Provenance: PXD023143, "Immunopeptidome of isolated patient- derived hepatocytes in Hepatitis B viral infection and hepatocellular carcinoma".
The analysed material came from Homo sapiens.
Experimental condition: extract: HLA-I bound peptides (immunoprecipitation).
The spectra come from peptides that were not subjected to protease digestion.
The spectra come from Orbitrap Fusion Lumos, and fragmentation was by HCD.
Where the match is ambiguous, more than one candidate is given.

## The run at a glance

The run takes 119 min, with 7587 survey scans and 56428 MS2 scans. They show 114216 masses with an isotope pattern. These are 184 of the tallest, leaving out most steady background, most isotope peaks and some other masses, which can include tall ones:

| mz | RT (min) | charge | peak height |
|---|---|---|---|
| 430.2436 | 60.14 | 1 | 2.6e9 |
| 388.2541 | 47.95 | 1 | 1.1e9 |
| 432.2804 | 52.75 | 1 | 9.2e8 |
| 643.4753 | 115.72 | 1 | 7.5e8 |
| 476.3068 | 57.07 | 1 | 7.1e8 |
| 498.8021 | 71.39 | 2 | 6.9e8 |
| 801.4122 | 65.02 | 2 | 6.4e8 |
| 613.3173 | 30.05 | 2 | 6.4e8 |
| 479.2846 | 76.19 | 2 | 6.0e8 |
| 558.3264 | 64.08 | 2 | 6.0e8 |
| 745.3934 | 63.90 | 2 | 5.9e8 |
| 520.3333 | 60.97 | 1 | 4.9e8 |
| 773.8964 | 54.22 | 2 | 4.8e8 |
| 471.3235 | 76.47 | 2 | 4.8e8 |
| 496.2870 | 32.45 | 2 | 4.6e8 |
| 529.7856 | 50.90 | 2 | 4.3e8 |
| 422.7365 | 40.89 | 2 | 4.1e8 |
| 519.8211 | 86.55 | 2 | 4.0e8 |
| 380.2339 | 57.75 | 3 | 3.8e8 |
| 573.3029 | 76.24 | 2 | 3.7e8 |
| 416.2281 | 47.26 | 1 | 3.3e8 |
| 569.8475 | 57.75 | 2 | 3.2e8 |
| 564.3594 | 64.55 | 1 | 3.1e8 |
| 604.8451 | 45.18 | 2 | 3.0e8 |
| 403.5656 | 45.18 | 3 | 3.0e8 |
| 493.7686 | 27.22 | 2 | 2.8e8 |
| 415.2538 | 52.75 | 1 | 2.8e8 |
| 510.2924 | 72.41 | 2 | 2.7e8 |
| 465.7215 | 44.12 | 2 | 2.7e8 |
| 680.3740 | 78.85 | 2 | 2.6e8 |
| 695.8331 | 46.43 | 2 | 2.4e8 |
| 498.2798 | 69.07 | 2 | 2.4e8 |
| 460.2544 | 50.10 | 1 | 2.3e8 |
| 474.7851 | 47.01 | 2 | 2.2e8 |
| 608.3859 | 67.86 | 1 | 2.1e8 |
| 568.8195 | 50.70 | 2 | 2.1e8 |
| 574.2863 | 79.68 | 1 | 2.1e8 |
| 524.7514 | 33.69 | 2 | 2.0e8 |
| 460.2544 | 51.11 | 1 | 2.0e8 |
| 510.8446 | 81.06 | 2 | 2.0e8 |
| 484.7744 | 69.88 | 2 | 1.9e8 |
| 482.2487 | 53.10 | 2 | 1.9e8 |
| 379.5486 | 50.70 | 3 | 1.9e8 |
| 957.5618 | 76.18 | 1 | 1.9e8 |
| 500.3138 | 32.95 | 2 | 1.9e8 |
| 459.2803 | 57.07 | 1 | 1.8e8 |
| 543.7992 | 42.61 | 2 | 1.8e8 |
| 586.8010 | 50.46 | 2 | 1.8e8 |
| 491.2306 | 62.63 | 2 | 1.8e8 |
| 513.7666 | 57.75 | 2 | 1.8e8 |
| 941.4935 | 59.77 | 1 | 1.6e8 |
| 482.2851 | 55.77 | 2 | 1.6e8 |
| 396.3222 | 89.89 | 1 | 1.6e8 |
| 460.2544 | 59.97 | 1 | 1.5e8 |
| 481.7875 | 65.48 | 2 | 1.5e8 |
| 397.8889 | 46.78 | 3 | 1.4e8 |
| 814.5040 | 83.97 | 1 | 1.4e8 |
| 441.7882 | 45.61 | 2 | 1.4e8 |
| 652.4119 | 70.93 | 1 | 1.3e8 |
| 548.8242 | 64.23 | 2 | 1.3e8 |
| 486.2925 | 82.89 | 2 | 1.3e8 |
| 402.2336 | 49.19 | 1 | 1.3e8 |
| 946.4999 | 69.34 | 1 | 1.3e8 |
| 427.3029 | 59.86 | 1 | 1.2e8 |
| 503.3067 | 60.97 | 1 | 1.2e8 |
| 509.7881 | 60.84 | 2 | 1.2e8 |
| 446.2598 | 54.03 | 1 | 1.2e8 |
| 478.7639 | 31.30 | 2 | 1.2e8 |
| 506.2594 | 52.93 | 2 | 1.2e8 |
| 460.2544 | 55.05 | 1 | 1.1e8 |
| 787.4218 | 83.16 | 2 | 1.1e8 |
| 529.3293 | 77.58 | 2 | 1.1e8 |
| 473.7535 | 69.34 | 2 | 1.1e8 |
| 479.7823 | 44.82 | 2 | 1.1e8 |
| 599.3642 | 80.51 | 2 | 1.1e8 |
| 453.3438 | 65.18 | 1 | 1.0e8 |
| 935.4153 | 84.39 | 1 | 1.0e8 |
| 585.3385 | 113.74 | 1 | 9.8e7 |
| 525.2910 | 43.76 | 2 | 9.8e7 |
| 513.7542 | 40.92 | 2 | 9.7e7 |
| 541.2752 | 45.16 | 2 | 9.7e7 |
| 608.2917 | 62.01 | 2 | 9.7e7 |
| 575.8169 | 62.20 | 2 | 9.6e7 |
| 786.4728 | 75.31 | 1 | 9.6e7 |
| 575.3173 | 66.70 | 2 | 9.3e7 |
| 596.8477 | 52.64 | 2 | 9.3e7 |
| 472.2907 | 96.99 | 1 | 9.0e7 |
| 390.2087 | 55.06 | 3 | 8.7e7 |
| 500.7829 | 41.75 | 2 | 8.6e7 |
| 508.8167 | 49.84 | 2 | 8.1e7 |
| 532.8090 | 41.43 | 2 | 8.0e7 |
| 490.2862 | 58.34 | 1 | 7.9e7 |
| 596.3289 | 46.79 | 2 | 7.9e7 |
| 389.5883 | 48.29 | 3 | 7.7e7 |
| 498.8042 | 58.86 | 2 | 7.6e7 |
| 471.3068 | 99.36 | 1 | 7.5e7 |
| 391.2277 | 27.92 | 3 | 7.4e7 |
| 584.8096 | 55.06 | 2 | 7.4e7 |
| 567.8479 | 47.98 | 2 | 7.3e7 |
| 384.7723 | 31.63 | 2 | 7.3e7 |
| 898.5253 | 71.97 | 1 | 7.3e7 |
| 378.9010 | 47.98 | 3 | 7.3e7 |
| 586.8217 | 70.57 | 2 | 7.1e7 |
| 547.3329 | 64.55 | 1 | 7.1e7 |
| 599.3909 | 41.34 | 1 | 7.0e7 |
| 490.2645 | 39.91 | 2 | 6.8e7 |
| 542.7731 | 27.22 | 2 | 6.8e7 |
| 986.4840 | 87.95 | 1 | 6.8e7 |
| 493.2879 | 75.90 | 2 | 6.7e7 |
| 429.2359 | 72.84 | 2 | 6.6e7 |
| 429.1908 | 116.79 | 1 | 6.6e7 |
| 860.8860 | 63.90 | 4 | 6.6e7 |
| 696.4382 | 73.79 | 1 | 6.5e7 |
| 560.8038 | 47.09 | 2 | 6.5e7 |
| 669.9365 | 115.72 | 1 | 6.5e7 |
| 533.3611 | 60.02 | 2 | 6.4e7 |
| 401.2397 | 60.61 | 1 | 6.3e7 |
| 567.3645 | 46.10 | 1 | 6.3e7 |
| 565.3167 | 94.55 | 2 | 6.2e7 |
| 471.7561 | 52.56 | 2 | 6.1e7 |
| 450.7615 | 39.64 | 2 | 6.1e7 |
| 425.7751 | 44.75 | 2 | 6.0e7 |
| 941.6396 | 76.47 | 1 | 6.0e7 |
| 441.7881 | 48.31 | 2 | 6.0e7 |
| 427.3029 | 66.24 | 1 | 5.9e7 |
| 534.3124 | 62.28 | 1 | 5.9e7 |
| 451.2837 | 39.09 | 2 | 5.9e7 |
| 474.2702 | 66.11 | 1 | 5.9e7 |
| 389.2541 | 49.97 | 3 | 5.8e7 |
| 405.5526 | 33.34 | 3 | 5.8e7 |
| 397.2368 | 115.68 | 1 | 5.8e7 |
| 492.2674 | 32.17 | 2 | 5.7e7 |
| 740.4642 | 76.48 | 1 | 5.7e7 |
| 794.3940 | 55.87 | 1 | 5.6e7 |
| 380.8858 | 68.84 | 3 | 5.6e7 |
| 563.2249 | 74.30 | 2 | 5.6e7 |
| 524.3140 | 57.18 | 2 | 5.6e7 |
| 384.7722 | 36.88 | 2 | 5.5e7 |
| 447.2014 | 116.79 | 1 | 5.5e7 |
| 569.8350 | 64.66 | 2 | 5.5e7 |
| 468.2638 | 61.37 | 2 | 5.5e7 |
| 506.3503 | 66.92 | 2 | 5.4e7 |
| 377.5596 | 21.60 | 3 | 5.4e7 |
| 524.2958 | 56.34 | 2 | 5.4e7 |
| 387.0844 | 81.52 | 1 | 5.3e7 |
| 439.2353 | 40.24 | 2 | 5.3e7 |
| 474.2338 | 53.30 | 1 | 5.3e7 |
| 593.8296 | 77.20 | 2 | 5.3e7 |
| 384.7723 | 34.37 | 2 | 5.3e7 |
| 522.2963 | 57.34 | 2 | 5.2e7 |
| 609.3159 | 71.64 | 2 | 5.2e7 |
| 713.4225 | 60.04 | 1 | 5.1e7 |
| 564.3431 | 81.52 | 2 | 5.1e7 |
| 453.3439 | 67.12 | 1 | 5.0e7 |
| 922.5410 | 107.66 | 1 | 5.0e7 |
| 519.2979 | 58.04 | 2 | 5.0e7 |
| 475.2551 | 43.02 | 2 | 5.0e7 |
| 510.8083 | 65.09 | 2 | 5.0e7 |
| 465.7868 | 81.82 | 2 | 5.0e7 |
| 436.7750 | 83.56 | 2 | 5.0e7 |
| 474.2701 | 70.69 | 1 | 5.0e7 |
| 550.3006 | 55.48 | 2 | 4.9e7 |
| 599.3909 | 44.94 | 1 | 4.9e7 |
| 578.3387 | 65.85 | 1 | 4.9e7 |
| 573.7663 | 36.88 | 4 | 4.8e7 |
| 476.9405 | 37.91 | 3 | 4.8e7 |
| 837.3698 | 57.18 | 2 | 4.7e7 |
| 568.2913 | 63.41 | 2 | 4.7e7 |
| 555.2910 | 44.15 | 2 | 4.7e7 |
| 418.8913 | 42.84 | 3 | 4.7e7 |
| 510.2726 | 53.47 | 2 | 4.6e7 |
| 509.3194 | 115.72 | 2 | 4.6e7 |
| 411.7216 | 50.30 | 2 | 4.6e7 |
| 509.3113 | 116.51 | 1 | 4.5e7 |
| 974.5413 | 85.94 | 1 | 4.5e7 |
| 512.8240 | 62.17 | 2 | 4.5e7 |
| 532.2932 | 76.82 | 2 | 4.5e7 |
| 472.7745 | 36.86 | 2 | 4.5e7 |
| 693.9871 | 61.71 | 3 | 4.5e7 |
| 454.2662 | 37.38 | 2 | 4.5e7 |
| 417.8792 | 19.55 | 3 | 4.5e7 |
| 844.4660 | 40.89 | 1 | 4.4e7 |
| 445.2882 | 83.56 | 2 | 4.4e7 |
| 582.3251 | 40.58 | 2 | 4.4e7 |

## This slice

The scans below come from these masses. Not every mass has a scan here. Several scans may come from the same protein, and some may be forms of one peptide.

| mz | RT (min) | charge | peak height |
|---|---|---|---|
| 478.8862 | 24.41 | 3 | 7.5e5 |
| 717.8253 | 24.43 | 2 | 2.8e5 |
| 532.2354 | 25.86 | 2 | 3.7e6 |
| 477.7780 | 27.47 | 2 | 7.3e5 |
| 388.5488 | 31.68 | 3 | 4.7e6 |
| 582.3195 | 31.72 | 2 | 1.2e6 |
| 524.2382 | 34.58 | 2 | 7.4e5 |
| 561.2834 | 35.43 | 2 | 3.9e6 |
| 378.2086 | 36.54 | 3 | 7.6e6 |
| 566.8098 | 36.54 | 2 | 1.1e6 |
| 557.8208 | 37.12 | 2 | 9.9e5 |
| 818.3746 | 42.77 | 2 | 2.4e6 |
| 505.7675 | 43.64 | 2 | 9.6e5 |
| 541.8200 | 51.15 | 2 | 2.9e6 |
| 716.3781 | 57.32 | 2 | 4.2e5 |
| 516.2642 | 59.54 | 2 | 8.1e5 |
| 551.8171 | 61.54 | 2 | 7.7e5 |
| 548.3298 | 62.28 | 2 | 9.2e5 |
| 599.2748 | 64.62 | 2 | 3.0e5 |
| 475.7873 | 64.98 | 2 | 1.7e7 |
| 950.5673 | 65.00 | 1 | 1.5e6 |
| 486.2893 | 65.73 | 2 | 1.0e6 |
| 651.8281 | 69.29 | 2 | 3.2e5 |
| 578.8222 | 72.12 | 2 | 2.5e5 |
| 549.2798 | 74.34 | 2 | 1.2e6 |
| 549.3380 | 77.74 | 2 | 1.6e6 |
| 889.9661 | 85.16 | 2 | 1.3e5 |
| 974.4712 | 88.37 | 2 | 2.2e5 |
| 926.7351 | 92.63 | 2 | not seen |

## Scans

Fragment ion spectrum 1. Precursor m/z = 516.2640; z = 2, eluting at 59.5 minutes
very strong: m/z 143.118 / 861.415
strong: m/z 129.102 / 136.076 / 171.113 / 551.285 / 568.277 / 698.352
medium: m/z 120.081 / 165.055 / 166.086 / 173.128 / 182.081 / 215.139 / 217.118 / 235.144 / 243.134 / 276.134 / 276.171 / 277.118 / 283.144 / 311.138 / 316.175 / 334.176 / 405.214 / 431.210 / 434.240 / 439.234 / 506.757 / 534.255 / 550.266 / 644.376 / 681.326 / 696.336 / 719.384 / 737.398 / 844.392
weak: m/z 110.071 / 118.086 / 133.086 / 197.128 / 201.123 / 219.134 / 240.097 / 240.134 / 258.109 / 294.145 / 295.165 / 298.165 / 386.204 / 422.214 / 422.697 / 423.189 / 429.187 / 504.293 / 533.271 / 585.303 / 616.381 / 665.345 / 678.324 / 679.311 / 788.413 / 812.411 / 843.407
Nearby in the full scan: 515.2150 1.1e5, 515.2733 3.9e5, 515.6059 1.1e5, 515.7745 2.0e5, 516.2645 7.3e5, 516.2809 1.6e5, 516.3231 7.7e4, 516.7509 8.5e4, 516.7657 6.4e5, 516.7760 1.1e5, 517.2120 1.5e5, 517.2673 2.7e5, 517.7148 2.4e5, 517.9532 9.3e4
Potential peptides:
  AVYFKEQF - almost certain, 99%
Ions assigned:
mz,ion
120.08,imm. F
136.08,imm. Y
143.12,a2
166.09,y1
171.11,b2
240.10,internal-EQ-H2O
258.11,internal-EQ
276.13,y2-H2O
276.17,internal-FK
277.12,y2-NH3
283.14,internal-YF-CO
294.15,y2
311.14,internal-YF
334.18,b3
386.20,internal-KEQ
405.21,internal-FKE
422.70,y6-NH3²⁺
423.19,y3
431.21,y6²⁺
439.23,internal-YFK
533.27,y4-H2O
534.26,y4-NH3
551.29,y4
568.28,internal-YFKE
681.33,y5-NH3
698.35,y5
843.41,y6-H2O
844.39,y6-NH3
861.42,y6

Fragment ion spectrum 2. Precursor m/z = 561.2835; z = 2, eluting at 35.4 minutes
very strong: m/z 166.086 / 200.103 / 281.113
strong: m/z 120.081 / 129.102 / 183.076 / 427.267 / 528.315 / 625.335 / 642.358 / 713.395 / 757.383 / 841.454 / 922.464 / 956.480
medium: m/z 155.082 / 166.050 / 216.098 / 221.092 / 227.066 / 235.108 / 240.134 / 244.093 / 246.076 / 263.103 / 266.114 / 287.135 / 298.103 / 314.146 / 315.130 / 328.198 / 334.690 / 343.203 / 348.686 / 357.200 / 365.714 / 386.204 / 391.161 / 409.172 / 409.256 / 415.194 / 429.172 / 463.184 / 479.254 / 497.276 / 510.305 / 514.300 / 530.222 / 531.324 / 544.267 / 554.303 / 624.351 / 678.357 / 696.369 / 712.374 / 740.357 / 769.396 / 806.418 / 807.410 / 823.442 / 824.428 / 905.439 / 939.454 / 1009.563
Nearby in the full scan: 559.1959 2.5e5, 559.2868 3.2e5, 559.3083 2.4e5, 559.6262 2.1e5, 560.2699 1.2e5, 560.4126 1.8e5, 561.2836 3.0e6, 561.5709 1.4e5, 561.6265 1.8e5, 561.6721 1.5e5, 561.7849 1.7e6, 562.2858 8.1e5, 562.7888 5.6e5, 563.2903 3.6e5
Potential peptides:
  AQKVTNAQDF - almost certain, 99%
Ions assigned:
mz,ion
120.08,imm. F
166.09,y1
183.08,b2-NH3
200.10,b2
216.10,internal-TN
244.09,internal-QD
263.10,y2-H2O
281.11,y2
287.14,internal-TNA
314.15,internal-NAQ
315.13,internal-AQD
328.20,b3
348.69,b7-NH3²⁺
357.20,b7²⁺
386.20,internal-VTNA
391.16,y3-H2O
409.17,y3
409.26,b4-H2O
415.19,internal-TNAQ
427.27,b4
429.17,internal-NAQD
463.18,y4-NH3
510.31,b5-H2O
528.32,b5
624.35,b6-H2O
625.34,b6-NH3
642.36,b6
696.37,b7-NH3
713.40,b7
823.44,b8-H2O
824.43,b8-NH3
841.45,b8
905.44,y8-NH3
922.46,y8
939.45,b9-NH3
956.48,b9

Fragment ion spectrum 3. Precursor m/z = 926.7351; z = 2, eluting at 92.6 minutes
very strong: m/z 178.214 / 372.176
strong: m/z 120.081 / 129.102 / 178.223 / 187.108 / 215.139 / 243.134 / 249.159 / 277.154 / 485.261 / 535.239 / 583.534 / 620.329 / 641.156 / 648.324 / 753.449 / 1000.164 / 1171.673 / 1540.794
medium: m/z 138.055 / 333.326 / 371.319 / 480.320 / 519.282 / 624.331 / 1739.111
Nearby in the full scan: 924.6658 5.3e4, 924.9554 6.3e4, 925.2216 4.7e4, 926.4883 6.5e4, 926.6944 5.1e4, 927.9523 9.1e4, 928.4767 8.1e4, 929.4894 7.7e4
Potential peptides: no peptide assigned

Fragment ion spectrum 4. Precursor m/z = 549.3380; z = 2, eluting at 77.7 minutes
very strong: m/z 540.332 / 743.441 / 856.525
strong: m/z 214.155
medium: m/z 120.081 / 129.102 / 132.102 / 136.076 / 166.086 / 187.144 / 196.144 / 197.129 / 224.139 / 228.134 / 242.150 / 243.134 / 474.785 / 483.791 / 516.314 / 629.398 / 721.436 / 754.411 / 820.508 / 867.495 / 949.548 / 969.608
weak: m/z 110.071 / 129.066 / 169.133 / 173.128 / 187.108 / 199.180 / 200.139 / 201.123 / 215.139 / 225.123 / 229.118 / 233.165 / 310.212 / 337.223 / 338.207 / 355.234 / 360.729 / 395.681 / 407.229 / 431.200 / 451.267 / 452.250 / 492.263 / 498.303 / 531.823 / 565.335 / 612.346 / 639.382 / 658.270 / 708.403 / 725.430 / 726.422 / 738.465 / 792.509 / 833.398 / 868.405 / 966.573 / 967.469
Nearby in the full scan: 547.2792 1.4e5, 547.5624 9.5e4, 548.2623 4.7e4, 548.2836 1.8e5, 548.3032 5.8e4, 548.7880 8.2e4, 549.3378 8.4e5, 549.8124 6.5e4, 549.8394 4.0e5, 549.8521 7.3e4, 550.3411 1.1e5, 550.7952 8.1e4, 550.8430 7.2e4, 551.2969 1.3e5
Potential peptides:
  QLINIRVEL - almost certain, 99%
Ions assigned:
mz,ion
132.10,y1
200.14,internal-IN-CO
201.12,internal-VE-CO
214.16,a2
224.14,b2-H2O
225.12,b2-NH3
228.13,internal-IN
229.12,internal-VE
242.15,b2
243.13,y2-H2O
337.22,b3-H2O
338.21,b3-NH3
355.23,b3
360.73,b6-H2O²⁺
451.27,b4-H2O
452.25,b4-NH3
474.79,b8-H2O²⁺
483.79,b8²⁺
498.30,y4-H2O
516.31,y4
540.33,parent-H2O²⁺
565.34,b5-NH3
629.40,y5
721.44,b6-NH3
725.43,y6-H2O
738.47,b6
743.44,y6
820.51,b7-NH3
856.53,y7
949.55,b8-NH3
966.57,b8
969.61,y8

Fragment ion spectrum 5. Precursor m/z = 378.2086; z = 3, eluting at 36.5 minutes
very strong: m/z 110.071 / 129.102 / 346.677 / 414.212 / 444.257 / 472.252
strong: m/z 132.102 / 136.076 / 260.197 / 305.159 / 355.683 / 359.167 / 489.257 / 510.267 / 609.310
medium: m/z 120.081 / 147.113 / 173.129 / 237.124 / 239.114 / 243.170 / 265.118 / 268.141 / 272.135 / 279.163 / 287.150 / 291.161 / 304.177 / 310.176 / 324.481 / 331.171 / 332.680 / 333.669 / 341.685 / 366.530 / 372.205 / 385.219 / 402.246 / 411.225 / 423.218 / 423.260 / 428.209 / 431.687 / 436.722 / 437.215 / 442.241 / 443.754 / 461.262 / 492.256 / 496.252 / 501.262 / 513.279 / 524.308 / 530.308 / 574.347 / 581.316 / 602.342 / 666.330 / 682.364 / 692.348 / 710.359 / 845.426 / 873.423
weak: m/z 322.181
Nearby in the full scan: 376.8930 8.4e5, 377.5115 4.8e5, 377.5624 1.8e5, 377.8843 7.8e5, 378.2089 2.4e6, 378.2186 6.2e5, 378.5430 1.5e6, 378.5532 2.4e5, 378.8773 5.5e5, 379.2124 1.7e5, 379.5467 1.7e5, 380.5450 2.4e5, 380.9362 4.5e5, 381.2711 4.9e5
Potential peptides:
  RDSLHTYKL - almost certain, 99%
Ions assigned:
mz,ion
110.07,imm. H
132.10,y1
136.08,imm. Y
237.12,internal-TY-CO
239.11,internal-HT
243.17,y2-NH3
260.20,y2
265.12,internal-TY
272.14,b2
305.16,b5²⁺
322.18,y5-H2O²⁺
331.17,a3
346.68,b6-H2O²⁺
355.68,b6²⁺
359.17,b3
372.21,parent-H2O³⁺
423.26,y3
428.21,b7-H2O²⁺
437.22,b7²⁺
444.26,a4
472.25,b4
492.26,b8-H2O²⁺
501.26,b8²⁺
524.31,y4
581.32,a5
609.31,b5
682.36,a6
692.35,b6-H2O
710.36,b6
845.43,a7
873.42,b7

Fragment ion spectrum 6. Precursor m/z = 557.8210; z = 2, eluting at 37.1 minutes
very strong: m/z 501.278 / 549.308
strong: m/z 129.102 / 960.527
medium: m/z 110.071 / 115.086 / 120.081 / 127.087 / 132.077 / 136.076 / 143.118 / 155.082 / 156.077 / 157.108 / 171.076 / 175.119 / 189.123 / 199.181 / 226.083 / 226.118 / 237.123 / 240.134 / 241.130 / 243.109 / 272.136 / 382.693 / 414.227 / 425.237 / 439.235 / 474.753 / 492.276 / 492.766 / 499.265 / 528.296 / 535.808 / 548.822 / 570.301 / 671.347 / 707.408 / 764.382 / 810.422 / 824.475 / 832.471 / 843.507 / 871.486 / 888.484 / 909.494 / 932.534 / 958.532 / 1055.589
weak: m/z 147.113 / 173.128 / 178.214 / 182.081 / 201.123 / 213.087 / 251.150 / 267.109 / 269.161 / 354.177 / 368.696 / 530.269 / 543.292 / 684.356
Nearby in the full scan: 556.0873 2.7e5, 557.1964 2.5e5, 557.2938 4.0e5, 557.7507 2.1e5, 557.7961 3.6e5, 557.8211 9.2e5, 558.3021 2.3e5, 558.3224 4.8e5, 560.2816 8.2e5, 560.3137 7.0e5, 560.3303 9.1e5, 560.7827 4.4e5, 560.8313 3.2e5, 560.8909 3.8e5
Potential peptides:
  RDVQATRVGL - almost certain, 99%
Ions assigned:
mz,ion
189.12,y2
272.14,b2
354.18,b3-NH3
414.23,b7²⁺
492.28,b9²⁺
499.27,b4
548.82,parent-H2O²⁺
549.31,parent-NH3²⁺
570.30,b5
671.35,b6
810.42,b7-NH3
843.51,y8
909.49,b8-NH3
958.53,y9

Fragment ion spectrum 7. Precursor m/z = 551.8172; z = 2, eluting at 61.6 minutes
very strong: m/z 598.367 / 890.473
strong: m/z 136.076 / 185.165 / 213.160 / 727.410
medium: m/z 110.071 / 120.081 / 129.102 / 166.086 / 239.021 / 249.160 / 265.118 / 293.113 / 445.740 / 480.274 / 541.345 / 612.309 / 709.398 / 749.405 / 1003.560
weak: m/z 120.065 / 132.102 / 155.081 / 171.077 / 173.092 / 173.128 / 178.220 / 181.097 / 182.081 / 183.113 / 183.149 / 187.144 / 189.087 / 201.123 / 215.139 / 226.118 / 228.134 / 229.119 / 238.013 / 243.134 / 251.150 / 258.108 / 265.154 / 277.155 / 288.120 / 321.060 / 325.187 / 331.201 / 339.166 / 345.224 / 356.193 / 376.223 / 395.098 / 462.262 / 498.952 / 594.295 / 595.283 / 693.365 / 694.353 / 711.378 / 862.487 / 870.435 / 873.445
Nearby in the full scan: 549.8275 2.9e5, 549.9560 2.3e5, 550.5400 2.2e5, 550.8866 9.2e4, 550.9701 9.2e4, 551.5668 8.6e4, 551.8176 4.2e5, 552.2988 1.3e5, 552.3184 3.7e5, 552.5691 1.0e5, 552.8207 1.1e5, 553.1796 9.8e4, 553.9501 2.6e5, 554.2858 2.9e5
Potential peptides:
  VLYEGPVRGL - almost certain, 99%
Ions assigned:
mz,ion
132.10,y1
136.08,imm. Y
155.08,internal-GP
185.17,a2
213.16,b2
249.16,internal-LY-CO
265.12,internal-YE-CO
277.16,internal-LY
293.11,internal-YE
345.22,y3
376.22,b3
445.74,y8²⁺
541.35,y5
598.37,y6
709.40,y7-H2O
727.41,y7
873.45,y8-NH3
890.47,y8
1003.56,y9

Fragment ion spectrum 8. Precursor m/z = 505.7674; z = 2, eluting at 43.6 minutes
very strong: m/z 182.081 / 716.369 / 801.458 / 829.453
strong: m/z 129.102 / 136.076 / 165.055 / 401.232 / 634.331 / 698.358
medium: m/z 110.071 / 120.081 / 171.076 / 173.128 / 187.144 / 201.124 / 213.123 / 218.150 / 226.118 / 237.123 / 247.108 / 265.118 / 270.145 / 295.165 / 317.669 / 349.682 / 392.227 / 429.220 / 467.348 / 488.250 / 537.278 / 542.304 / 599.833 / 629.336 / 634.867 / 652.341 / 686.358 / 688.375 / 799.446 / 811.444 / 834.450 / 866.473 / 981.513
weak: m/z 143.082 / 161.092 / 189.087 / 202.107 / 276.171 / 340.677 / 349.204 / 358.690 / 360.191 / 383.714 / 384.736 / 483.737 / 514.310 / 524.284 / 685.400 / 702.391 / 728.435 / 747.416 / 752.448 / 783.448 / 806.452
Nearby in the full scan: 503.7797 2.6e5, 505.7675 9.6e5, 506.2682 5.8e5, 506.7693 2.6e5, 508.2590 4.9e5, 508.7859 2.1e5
Potential peptides:
  GSQRISSIY - almost certain, 99%
Ions assigned:
mz,ion
136.08,imm. Y
173.13,internal-IS-CO
182.08,y1
201.12,internal-IS
295.17,y2
349.68,b7-H2O²⁺
358.69,b7²⁺
429.22,b4
514.31,a5
542.30,b5
629.34,b6
688.38,a7
698.36,b7-H2O
716.37,b7
801.46,a8
811.44,b8-H2O
829.45,b8
866.47,y7

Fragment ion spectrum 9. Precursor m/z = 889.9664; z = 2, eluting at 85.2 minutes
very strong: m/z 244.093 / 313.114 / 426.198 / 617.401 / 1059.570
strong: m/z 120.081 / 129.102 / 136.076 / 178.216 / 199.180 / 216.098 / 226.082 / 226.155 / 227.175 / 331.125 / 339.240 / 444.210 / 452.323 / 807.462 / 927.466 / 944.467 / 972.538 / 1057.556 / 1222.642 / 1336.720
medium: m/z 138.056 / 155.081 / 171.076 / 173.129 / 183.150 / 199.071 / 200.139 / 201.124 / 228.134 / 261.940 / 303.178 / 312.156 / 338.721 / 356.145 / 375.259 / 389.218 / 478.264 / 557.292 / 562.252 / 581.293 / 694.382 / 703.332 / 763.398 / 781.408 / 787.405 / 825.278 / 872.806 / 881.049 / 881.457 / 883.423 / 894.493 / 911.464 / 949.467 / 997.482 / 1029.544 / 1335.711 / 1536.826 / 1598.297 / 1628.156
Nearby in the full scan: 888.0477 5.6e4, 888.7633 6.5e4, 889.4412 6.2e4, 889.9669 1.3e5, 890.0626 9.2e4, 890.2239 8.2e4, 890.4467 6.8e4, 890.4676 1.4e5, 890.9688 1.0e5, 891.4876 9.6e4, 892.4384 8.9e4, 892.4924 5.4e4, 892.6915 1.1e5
Potential peptides:
  NESLLYSPEEPKILF - almost certain, 99%
Ions assigned:
mz,ion
120.08,imm. F
136.08,imm. Y
173.13,internal-SL-CO
199.18,internal-LL-CO
201.12,internal-SL
216.10,a2
226.08,b2-H2O
226.16,internal-PK
227.18,internal-LL
244.09,b2
313.11,b3-H2O
331.13,b3
339.24,internal-PKI
356.15,internal-PEE
426.20,b4-H2O
444.21,b4
452.32,internal-PKIL
478.26,y8-NH3²⁺
557.29,b5
581.29,internal-PEEPK
617.40,y5
703.33,b6-NH3
881.46,parent-NH3²⁺
972.54,y8
1059.57,y9
1222.64,y10
1335.71,y11

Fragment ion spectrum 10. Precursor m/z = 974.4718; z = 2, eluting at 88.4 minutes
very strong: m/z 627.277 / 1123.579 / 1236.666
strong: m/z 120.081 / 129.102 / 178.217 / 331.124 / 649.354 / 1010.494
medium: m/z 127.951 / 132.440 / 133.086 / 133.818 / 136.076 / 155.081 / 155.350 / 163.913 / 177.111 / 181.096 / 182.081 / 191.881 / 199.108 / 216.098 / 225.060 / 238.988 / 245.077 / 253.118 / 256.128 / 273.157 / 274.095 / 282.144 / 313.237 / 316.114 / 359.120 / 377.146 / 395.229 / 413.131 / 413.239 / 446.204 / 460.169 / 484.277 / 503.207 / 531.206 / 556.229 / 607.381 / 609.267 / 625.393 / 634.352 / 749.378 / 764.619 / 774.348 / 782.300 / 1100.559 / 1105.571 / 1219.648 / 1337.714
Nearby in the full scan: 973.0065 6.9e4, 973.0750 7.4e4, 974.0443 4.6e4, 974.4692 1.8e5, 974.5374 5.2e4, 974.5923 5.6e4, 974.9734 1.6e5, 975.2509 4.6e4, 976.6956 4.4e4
Potential peptides:
  KSGTIFDNFLITNDEAY - almost certain, 99%
Ions assigned:
mz,ion
120.08,imm. F
136.08,imm. Y
182.08,y1
199.11,b2-NH3
253.12,y2
256.13,b3-NH3
273.16,b3
316.11,internal-DEA
331.12,internal-TND
359.12,internal-NDE
377.15,internal-FDN
460.17,internal-TNDE
634.35,b6
749.38,b7
1010.49,b9
1105.57,b10-H2O
1123.58,b10
1219.65,b11-NH3
1236.67,b11
1337.71,b12

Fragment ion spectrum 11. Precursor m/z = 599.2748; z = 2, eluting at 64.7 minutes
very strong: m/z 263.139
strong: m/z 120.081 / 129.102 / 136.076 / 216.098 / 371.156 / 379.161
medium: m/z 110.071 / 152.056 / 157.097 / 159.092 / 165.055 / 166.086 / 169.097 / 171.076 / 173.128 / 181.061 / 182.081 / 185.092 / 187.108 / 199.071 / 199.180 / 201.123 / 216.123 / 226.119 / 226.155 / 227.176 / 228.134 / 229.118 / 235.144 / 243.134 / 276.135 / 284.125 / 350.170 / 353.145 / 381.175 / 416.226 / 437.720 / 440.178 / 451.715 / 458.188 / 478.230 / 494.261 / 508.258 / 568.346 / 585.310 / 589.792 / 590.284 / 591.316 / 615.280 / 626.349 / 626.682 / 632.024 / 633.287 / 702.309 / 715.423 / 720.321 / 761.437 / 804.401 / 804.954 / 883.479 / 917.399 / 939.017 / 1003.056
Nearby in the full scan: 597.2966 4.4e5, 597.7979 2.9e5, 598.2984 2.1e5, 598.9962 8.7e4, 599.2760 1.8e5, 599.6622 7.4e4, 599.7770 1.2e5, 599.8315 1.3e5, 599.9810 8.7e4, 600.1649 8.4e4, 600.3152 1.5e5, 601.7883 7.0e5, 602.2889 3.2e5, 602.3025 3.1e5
Potential peptides:
  SQYVSPADSPF - almost certain, 99%
Ions assigned:
mz,ion
120.08,imm. F
136.08,imm. Y
157.10,internal-SP-CO
166.09,y1
169.10,internal-PA
185.09,internal-SP
187.11,internal-VS
199.07,b2-NH3
216.10,b2
263.14,y2
284.13,internal-PAD
350.17,y3
371.16,internal-SPAD
379.16,b3
478.23,b4
615.28,y6-H2O
633.29,y6
702.31,y7-H2O
720.32,y7
917.40,b9-H2O

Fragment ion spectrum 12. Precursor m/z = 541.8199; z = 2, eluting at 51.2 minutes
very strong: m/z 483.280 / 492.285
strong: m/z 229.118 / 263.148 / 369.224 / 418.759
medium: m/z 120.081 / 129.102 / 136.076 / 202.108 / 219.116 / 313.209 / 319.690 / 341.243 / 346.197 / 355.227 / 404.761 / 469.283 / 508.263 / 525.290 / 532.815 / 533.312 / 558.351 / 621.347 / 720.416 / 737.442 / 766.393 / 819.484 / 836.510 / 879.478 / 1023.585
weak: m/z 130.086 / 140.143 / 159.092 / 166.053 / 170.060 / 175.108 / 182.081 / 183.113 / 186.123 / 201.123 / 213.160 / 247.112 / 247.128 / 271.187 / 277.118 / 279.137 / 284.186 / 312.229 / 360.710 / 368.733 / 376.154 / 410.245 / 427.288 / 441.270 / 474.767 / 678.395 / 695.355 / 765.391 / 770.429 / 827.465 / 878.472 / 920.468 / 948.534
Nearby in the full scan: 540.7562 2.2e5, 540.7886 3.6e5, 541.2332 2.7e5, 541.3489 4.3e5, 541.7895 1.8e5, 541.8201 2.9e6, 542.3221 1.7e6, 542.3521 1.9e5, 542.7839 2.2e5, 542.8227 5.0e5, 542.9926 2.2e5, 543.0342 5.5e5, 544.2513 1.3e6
Potential peptides:
  RRPDLVVEV - almost certain, 99%
Ions assigned:
mz,ion
213.16,internal-LV
229.12,y2-H2O
247.13,y2
263.15,b4²⁺
312.23,internal-LVV
313.21,b2
319.69,b5²⁺
346.20,y3
360.71,b6-NH3²⁺
369.22,b6²⁺
410.25,b7-NH3²⁺
418.76,b7²⁺
441.27,internal-LVVE
474.77,b8-NH3²⁺
483.28,b8²⁺
508.26,b4-NH3
525.29,b4
532.82,parent-H2O²⁺
533.31,parent-H2O²⁺+i
558.35,y5
621.35,b5-NH3
720.42,b6-NH3
737.44,b6
770.43,y7
819.48,b7-NH3
836.51,b7
948.53,b8-NH3

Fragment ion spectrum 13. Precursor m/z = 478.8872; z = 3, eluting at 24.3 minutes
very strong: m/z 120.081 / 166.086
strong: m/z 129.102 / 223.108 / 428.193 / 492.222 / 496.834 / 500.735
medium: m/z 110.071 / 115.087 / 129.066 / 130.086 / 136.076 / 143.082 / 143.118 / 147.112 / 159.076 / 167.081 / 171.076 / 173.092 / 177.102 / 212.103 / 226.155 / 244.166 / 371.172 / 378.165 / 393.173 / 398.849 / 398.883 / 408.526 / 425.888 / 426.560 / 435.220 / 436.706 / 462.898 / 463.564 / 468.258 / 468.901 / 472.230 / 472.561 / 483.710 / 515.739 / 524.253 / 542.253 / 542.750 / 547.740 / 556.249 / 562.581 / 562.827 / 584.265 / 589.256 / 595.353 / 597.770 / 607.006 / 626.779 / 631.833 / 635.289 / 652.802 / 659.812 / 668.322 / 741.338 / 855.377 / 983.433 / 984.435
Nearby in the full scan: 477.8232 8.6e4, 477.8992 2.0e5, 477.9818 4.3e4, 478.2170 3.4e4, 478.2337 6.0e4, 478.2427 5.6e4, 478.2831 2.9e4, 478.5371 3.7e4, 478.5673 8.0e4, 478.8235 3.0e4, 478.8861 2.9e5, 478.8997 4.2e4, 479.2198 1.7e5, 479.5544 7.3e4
Potential peptides:
  KQM(ox)EHANQQTGF - almost certain, 99%
Ions assigned:
mz,ion
110.07,imm. H
120.08,b2-H2O²⁺
159.08,internal-TG
166.09,y1
223.11,y2
371.17,b6²⁺
428.19,b7²⁺
483.71,b8-NH3²⁺
492.22,b8²⁺
547.74,b9-NH3²⁺
556.25,b9²⁺
597.77,b10-H2O²⁺
626.78,b11-NH3²⁺
635.29,b11²⁺
741.34,b6
855.38,b7
983.43,b8

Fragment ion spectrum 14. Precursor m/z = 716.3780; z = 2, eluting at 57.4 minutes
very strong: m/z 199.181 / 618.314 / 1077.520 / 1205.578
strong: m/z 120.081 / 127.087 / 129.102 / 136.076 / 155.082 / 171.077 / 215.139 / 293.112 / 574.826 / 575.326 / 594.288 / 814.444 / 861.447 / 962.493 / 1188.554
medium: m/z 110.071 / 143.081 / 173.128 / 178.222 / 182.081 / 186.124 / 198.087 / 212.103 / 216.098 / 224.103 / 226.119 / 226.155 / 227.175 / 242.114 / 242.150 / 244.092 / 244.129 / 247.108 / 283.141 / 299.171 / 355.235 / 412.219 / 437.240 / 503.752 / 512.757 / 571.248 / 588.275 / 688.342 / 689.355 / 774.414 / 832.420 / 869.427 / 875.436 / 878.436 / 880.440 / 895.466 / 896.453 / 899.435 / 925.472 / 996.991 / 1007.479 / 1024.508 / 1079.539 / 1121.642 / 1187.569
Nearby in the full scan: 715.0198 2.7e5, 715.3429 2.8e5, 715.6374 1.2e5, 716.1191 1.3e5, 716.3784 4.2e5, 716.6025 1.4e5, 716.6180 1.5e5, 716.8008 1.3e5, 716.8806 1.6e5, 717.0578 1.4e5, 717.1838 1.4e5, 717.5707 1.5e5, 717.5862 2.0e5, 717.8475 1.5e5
Potential peptides:
  LIQDTSRPPLEY - almost certain, 99%
Ions assigned:
mz,ion
136.08,imm. Y
182.08,y1
199.18,a2
216.10,internal-QD-CO
227.18,b2
242.15,internal-IQ
244.09,internal-QD
293.11,y2-H2O
355.24,b3
437.24,internal-PPLE
594.29,y10-H2O²⁺
618.31,y5
774.41,y6
814.44,b7
861.45,y7
962.49,y8
1077.52,y9
1187.57,y10-H2O
1188.55,y10-NH3
1205.58,y10

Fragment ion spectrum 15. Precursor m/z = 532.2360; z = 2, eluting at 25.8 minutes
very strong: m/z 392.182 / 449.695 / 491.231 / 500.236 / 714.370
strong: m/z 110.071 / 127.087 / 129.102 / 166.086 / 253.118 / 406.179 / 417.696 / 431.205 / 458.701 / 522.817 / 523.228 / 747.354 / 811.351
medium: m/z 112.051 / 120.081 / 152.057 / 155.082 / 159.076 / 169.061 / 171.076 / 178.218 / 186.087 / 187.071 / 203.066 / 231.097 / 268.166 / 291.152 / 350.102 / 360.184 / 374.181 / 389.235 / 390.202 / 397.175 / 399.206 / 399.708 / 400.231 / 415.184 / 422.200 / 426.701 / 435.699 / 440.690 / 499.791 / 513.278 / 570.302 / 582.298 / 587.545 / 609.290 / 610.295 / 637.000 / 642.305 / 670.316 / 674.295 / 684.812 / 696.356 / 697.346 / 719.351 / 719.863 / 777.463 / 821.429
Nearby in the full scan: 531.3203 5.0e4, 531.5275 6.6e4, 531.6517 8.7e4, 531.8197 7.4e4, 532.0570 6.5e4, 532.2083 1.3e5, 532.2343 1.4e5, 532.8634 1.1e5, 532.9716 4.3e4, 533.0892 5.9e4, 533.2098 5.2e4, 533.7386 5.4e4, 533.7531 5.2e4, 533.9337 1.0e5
Potential peptides:
  SDM(ox)PRAHSF - almost certain, 99%
Ions assigned:
mz,ion
110.07,imm. H
120.08,imm. F
166.09,y1
203.07,b2
253.12,y2
350.10,b3
397.18,b7-H2O²⁺
399.21,y7-CH4SO²⁺
399.71,y7-CH4SO²⁺+i
406.18,b7²⁺
422.20,y7-H2O²⁺
431.21,y7²⁺
440.69,b8-H2O²⁺
449.70,b8²⁺
500.24,parent-CH4SO²⁺
523.23,parent-H2O²⁺
610.30,b6-CH4SO
674.30,b6
696.36,y6-H2O
697.35,y6-NH3
714.37,y6
747.35,b7-CH4SO
811.35,b7

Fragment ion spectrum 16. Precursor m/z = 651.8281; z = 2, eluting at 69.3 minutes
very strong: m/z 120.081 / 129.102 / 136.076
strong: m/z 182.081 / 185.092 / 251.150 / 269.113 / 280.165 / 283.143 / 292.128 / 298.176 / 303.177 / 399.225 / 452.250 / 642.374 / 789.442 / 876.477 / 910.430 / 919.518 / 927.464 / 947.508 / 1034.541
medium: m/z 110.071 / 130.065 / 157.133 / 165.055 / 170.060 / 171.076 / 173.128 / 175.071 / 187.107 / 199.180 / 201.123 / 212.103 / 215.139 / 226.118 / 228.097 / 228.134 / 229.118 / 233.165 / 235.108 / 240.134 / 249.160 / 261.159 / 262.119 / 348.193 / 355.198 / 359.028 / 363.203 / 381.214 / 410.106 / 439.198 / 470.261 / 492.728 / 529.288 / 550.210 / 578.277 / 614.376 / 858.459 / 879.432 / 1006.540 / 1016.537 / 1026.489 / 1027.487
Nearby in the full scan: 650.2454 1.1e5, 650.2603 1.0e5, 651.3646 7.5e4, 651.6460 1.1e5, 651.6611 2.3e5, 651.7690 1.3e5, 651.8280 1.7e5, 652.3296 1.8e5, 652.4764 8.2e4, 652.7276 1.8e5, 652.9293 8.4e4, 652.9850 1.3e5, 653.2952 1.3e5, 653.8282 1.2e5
Potential peptides:
  RQPFIFSASSY - almost certain, 99%
Ions assigned:
mz,ion
120.08,imm. F
136.08,imm. Y
182.08,y1
269.11,y2
348.19,internal-IFS
529.29,b4
614.38,a5
642.37,b5
789.44,b6
858.46,b7-H2O
876.48,b7
919.52,a8
947.51,b8
1006.54,a9
1016.54,b9-H2O
1034.54,b9

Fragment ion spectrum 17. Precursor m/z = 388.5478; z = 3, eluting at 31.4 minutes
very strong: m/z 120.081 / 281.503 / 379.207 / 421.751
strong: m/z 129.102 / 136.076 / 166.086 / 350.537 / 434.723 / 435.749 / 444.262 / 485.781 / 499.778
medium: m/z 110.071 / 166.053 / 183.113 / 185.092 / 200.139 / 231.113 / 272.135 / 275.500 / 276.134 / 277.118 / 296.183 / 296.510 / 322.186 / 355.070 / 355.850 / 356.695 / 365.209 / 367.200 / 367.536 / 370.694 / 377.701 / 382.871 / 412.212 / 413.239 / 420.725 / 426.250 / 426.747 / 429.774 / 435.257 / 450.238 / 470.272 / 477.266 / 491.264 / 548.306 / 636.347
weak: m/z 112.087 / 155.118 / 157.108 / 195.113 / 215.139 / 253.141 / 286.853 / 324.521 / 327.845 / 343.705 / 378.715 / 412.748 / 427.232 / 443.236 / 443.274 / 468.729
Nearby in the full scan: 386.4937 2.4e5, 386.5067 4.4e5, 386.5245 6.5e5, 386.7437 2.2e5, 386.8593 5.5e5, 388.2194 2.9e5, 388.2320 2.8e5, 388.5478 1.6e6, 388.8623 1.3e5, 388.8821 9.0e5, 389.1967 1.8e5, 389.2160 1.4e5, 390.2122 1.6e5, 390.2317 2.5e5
Potential peptides:
  RDKSRNIQF - almost certain, 99%
Ions assigned:
mz,ion
112.09,imm. R-NH3
120.08,imm. F
166.09,y1
272.14,b2
276.13,y2-H2O
277.12,y2-NH3
322.19,b5²⁺
370.69,b6-NH3²⁺
379.21,b6²⁺
382.87,parent-NH3³⁺
426.75,b7-H2O²⁺
427.23,b7-NH3²⁺
435.75,b7²⁺
491.26,b8-NH3²⁺
499.78,b8²⁺

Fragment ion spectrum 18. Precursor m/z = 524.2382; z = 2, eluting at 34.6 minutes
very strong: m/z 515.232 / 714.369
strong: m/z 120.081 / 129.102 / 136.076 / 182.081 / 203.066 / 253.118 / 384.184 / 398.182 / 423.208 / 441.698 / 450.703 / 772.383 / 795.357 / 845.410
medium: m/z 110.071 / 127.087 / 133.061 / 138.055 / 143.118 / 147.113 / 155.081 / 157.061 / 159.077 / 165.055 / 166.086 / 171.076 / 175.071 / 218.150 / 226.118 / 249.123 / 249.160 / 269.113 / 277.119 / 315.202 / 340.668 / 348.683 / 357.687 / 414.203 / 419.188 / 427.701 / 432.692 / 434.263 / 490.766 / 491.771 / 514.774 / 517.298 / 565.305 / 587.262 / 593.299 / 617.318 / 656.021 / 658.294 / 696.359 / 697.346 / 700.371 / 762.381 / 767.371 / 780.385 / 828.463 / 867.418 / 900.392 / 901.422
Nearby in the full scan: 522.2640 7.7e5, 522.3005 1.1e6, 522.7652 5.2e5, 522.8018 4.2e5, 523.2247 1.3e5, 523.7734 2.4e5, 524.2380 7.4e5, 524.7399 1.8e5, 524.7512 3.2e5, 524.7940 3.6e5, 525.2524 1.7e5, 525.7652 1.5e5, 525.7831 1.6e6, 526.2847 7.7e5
Compared with scan 15, this peptide measures about 16.00 Da lighter. Shared peaks include that scan's b2, y1, y2 and y6. Moved by the same mass, divided by the ion's charge: that scan's b6 to 658.29, b7 to 795.36, b7²⁺ to 398.18, b8²⁺ to 441.70, y7²⁺ to 423.21.
Potential peptides:
  SDMPRAHSF - almost certain, 99%
Ions assigned:
mz,ion
110.07,imm. H
120.08,imm. F
166.09,y1
175.07,a2
203.07,b2
253.12,y2
348.68,y6-H2O²⁺
357.69,y6²⁺
398.18,b7²⁺
414.20,y7-H2O²⁺
423.21,y7²⁺
432.69,b8-H2O²⁺
441.70,b8²⁺
515.23,parent-H2O²⁺
587.26,b5
617.32,y5
658.29,b6
696.36,y6-H2O
697.35,y6-NH3
714.37,y6
795.36,b7
845.41,y7

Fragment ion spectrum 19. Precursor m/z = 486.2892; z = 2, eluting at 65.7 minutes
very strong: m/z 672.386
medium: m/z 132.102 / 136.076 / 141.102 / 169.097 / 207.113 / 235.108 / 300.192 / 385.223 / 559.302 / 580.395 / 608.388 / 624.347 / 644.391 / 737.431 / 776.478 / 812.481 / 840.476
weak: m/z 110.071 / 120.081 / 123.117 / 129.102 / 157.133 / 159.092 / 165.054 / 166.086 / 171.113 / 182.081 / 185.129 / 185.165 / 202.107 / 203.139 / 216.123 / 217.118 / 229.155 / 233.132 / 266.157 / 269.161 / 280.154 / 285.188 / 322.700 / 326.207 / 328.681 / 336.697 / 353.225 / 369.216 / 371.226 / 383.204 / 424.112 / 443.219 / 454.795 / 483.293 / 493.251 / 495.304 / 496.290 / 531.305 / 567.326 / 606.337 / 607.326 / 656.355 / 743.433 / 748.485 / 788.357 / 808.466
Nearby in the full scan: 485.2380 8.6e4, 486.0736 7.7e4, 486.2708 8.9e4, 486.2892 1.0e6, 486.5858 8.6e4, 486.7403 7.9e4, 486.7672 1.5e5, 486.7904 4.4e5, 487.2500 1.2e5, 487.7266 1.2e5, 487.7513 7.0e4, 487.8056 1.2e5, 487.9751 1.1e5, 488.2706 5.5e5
Potential peptides:
  M(ox)LRAALPAL - about even, 60%
  MGTRLLPAL - about even, 40%
Ions assigned (top candidate):
mz,ion
132.10,y1
141.10,internal-PA-CO
169.10,internal-PA
185.13,y2-H2O
203.14,y2
233.13,a2
280.15,b5²⁺
300.19,y3
336.70,b6²⁺
385.22,b7²⁺
495.30,b5-CH4SO
531.31,a5
559.30,b5
608.39,b6-CH4SO
644.39,a6
672.39,b6
776.48,b8-CH4SO
812.48,a8
840.48,b8

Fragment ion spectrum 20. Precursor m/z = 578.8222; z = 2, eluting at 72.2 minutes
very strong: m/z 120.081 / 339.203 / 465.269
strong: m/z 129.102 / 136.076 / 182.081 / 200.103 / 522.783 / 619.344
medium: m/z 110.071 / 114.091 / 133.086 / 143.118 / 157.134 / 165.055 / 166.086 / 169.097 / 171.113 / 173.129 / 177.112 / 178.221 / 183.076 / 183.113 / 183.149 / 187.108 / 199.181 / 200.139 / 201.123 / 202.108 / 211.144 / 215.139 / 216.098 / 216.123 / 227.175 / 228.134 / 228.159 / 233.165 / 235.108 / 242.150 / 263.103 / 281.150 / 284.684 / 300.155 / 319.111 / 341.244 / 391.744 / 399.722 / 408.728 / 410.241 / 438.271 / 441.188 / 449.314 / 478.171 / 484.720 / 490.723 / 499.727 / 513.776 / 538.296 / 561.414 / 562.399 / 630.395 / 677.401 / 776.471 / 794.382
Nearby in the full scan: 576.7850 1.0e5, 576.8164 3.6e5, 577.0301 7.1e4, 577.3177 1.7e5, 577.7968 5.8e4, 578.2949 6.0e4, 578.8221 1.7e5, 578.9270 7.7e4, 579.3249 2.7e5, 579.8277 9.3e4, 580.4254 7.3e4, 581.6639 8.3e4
Potential peptides:
  AQPLQPLQVY - almost certain, 99%
Ions assigned:
mz,ion
136.08,imm. Y
182.08,y1
183.08,b2-NH3
200.10,b2
281.15,y2
410.24,b4
538.30,b5
619.34,y5

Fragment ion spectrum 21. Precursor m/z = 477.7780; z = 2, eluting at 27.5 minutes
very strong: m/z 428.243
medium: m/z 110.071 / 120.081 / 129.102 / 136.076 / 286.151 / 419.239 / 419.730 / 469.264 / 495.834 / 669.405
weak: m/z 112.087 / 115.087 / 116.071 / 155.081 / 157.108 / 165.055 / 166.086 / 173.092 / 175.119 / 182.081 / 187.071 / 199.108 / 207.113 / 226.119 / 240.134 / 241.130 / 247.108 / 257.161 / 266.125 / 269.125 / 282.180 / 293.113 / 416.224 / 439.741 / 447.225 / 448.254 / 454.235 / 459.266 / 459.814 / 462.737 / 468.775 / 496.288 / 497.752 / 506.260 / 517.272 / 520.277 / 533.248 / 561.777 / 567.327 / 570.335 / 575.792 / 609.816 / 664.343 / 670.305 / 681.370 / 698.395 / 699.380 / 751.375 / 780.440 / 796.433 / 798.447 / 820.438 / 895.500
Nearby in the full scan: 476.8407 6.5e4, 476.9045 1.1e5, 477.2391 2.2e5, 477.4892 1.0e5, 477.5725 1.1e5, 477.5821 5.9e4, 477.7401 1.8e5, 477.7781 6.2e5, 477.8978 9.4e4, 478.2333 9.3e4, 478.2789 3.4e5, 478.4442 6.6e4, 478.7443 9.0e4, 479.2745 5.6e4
Potential peptides:
  REPIANRV - almost certain, 99%
Ions assigned:
mz,ion
112.09,imm. R-NH3
240.13,b4-NH3²⁺
257.16,y2-NH3
269.13,b2-NH3
282.18,internal-PIA
286.15,b2
419.24,b7²⁺
459.27,y4
468.78,parent-H2O²⁺
469.26,parent-NH3²⁺
496.29,b4
567.33,b5
664.34,b6-NH3
669.41,y6
681.37,b6
780.44,y7-H2O
798.45,y7
820.44,b7-NH3

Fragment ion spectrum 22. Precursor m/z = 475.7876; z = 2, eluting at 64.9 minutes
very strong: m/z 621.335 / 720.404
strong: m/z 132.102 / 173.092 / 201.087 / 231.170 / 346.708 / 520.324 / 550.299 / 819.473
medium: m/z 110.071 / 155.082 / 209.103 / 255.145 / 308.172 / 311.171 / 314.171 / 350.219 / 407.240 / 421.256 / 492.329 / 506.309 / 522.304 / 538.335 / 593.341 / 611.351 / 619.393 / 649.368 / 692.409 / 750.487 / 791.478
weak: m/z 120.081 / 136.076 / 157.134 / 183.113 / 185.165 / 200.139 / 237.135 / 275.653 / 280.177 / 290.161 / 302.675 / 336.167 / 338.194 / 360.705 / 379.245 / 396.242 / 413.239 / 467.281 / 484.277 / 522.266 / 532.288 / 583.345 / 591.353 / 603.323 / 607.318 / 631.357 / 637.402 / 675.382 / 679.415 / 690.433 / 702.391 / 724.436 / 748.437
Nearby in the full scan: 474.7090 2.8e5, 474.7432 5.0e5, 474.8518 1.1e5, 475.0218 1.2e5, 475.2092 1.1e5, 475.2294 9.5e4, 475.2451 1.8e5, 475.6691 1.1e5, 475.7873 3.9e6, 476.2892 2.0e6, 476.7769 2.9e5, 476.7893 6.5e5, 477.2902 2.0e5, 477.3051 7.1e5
Potential peptides:
  AELVHAVVL - almost certain, 99%
Ions assigned:
mz,ion
110.07,imm. H
132.10,y1
173.09,a2
201.09,b2
209.10,internal-HA
231.17,y2
237.14,internal-VH
275.65,b5²⁺
308.17,internal-VHA
311.17,b6²⁺
314.17,b3
350.22,internal-LVH
360.71,b7²⁺
407.24,internal-VHAV
413.24,b4
421.26,internal-LVHA
522.30,a5
532.29,b5-H2O
538.34,y5
550.30,b5
593.34,a6
603.32,b6-H2O
621.34,b6
637.40,y6
692.41,a7
702.39,b7-H2O
720.40,b7
750.49,y7
791.48,a8
819.47,b8

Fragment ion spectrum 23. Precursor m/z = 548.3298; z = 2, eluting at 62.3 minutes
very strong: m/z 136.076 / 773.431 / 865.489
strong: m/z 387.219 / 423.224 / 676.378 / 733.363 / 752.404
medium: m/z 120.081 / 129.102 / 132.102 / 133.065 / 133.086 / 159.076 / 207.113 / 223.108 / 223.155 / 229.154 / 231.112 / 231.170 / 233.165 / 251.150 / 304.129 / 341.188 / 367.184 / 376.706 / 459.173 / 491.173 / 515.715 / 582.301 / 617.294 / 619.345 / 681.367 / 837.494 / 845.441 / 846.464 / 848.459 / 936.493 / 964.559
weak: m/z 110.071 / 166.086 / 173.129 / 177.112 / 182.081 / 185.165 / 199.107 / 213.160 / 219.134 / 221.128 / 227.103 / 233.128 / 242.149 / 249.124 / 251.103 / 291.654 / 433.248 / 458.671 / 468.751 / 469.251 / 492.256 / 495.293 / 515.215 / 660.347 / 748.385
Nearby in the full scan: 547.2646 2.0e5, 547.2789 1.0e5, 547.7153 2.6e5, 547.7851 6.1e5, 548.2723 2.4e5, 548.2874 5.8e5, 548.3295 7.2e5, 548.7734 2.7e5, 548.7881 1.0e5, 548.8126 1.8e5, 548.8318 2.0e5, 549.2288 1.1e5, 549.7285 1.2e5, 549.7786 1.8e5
Potential peptides:
  KQNPNVALVL - almost certain, 99%
Ions assigned:
mz,ion
132.10,y1
213.16,y2-H2O
231.17,y2
291.65,b5²⁺
341.19,b6²⁺
376.71,b7²⁺
433.25,b8²⁺
495.29,internal-PNVAL
582.30,b5
681.37,b6
752.40,b7
837.49,a8
848.46,b8-NH3
865.49,b8
964.56,b9

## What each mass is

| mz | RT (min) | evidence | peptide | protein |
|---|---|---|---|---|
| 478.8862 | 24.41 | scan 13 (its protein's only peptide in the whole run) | KQM(ox)EHANQQTGF | GPS2 (rests on one peptide) |
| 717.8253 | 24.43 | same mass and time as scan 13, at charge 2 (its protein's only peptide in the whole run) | KQM(ox)EHANQQTGF | GPS2 (rests on one peptide) |
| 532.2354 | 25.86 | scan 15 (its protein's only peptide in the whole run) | SDM(ox)PRAHSF | SH3BP2 (rests on one peptide) |
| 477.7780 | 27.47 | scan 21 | REPIANRV | NADK2 |
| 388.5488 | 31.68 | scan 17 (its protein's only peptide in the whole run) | RDKSRNIQF | CAB39 (rests on one peptide) |
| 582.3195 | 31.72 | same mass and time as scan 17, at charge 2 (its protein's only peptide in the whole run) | RDKSRNIQF | CAB39 (rests on one peptide) |
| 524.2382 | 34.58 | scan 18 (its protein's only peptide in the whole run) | SDMPRAHSF | SH3BP2 (rests on one peptide) |
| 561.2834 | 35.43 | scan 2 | AQKVTNAQDF | TFR2 |
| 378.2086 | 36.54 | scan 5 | RDSLHTYKL | PLEKHA6 |
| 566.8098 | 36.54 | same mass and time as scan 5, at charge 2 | RDSLHTYKL | PLEKHA6 |
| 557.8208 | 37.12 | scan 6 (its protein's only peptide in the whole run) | RDVQATRVGL | CHTF18 (rests on one peptide) |
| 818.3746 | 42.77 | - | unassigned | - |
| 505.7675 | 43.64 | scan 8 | GSQRISSIY | SMC1A |
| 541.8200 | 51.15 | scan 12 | RRPDLVVEV | ASPDH |
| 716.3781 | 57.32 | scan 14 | LIQDTSRPPLEY | SULT1A1 (or a close relative) |
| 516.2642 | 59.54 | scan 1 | AVYFKEQF | CALR |
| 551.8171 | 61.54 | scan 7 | VLYEGPVRGL | ASPDH |
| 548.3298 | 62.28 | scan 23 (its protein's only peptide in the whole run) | KQNPNVALVL | ABHD3 (rests on one peptide) |
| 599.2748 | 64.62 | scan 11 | SQYVSPADSPF | TFR2 |
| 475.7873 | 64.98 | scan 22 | AELVHAVVL | SESN1 |
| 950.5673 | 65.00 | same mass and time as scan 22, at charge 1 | AELVHAVVL | SESN1 |
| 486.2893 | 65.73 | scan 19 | M(ox)LRAALPAL (uncertain) | CD302, if the peptide is right |
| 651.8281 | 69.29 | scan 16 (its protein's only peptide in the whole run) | RQPFIFSASSY | IFT122 (rests on one peptide) |
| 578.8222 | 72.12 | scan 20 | AQPLQPLQVY | HDAC5 |
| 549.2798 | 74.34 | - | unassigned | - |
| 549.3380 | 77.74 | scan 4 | QLINIRVEL | PLEKHA6 |
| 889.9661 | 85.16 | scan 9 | NESLLYSPEEPKILF | NADK2 |
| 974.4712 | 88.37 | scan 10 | KSGTIFDNFLITNDEAY | CALR |
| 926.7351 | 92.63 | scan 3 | unassigned | - |

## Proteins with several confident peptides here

- Scans 1 and 10: 2 peptides of Calreticulin (CALR, P27797). These scans cover residues 20-27 and 322-338 of its 417 residues.
- Scans 2 and 11: 2 peptides of Transferrin receptor protein 2 (TFR2, Q9UP52). These scans cover residues 281-290 and 719-729 of its 801 residues.
- Scans 4 and 5: 2 peptides of Pleckstrin homology domain-containing family A member 6 (PLEKHA6, Q9Y2H5). These scans cover residues 517-525 and 595-603 of its 1048 residues.
- Scans 7 and 12: 2 peptides of Aspartate dehydrogenase domain-containing protein (ASPDH, A6ND91). These scans cover residues 66-74 and 174-183 of its 283 residues.
- Scans 9 and 21: 2 peptides of NAD kinase 2, mitochondrial (NADK2, Q4G0N4). These scans cover residues 361-375 and 378-385 of its 442 residues.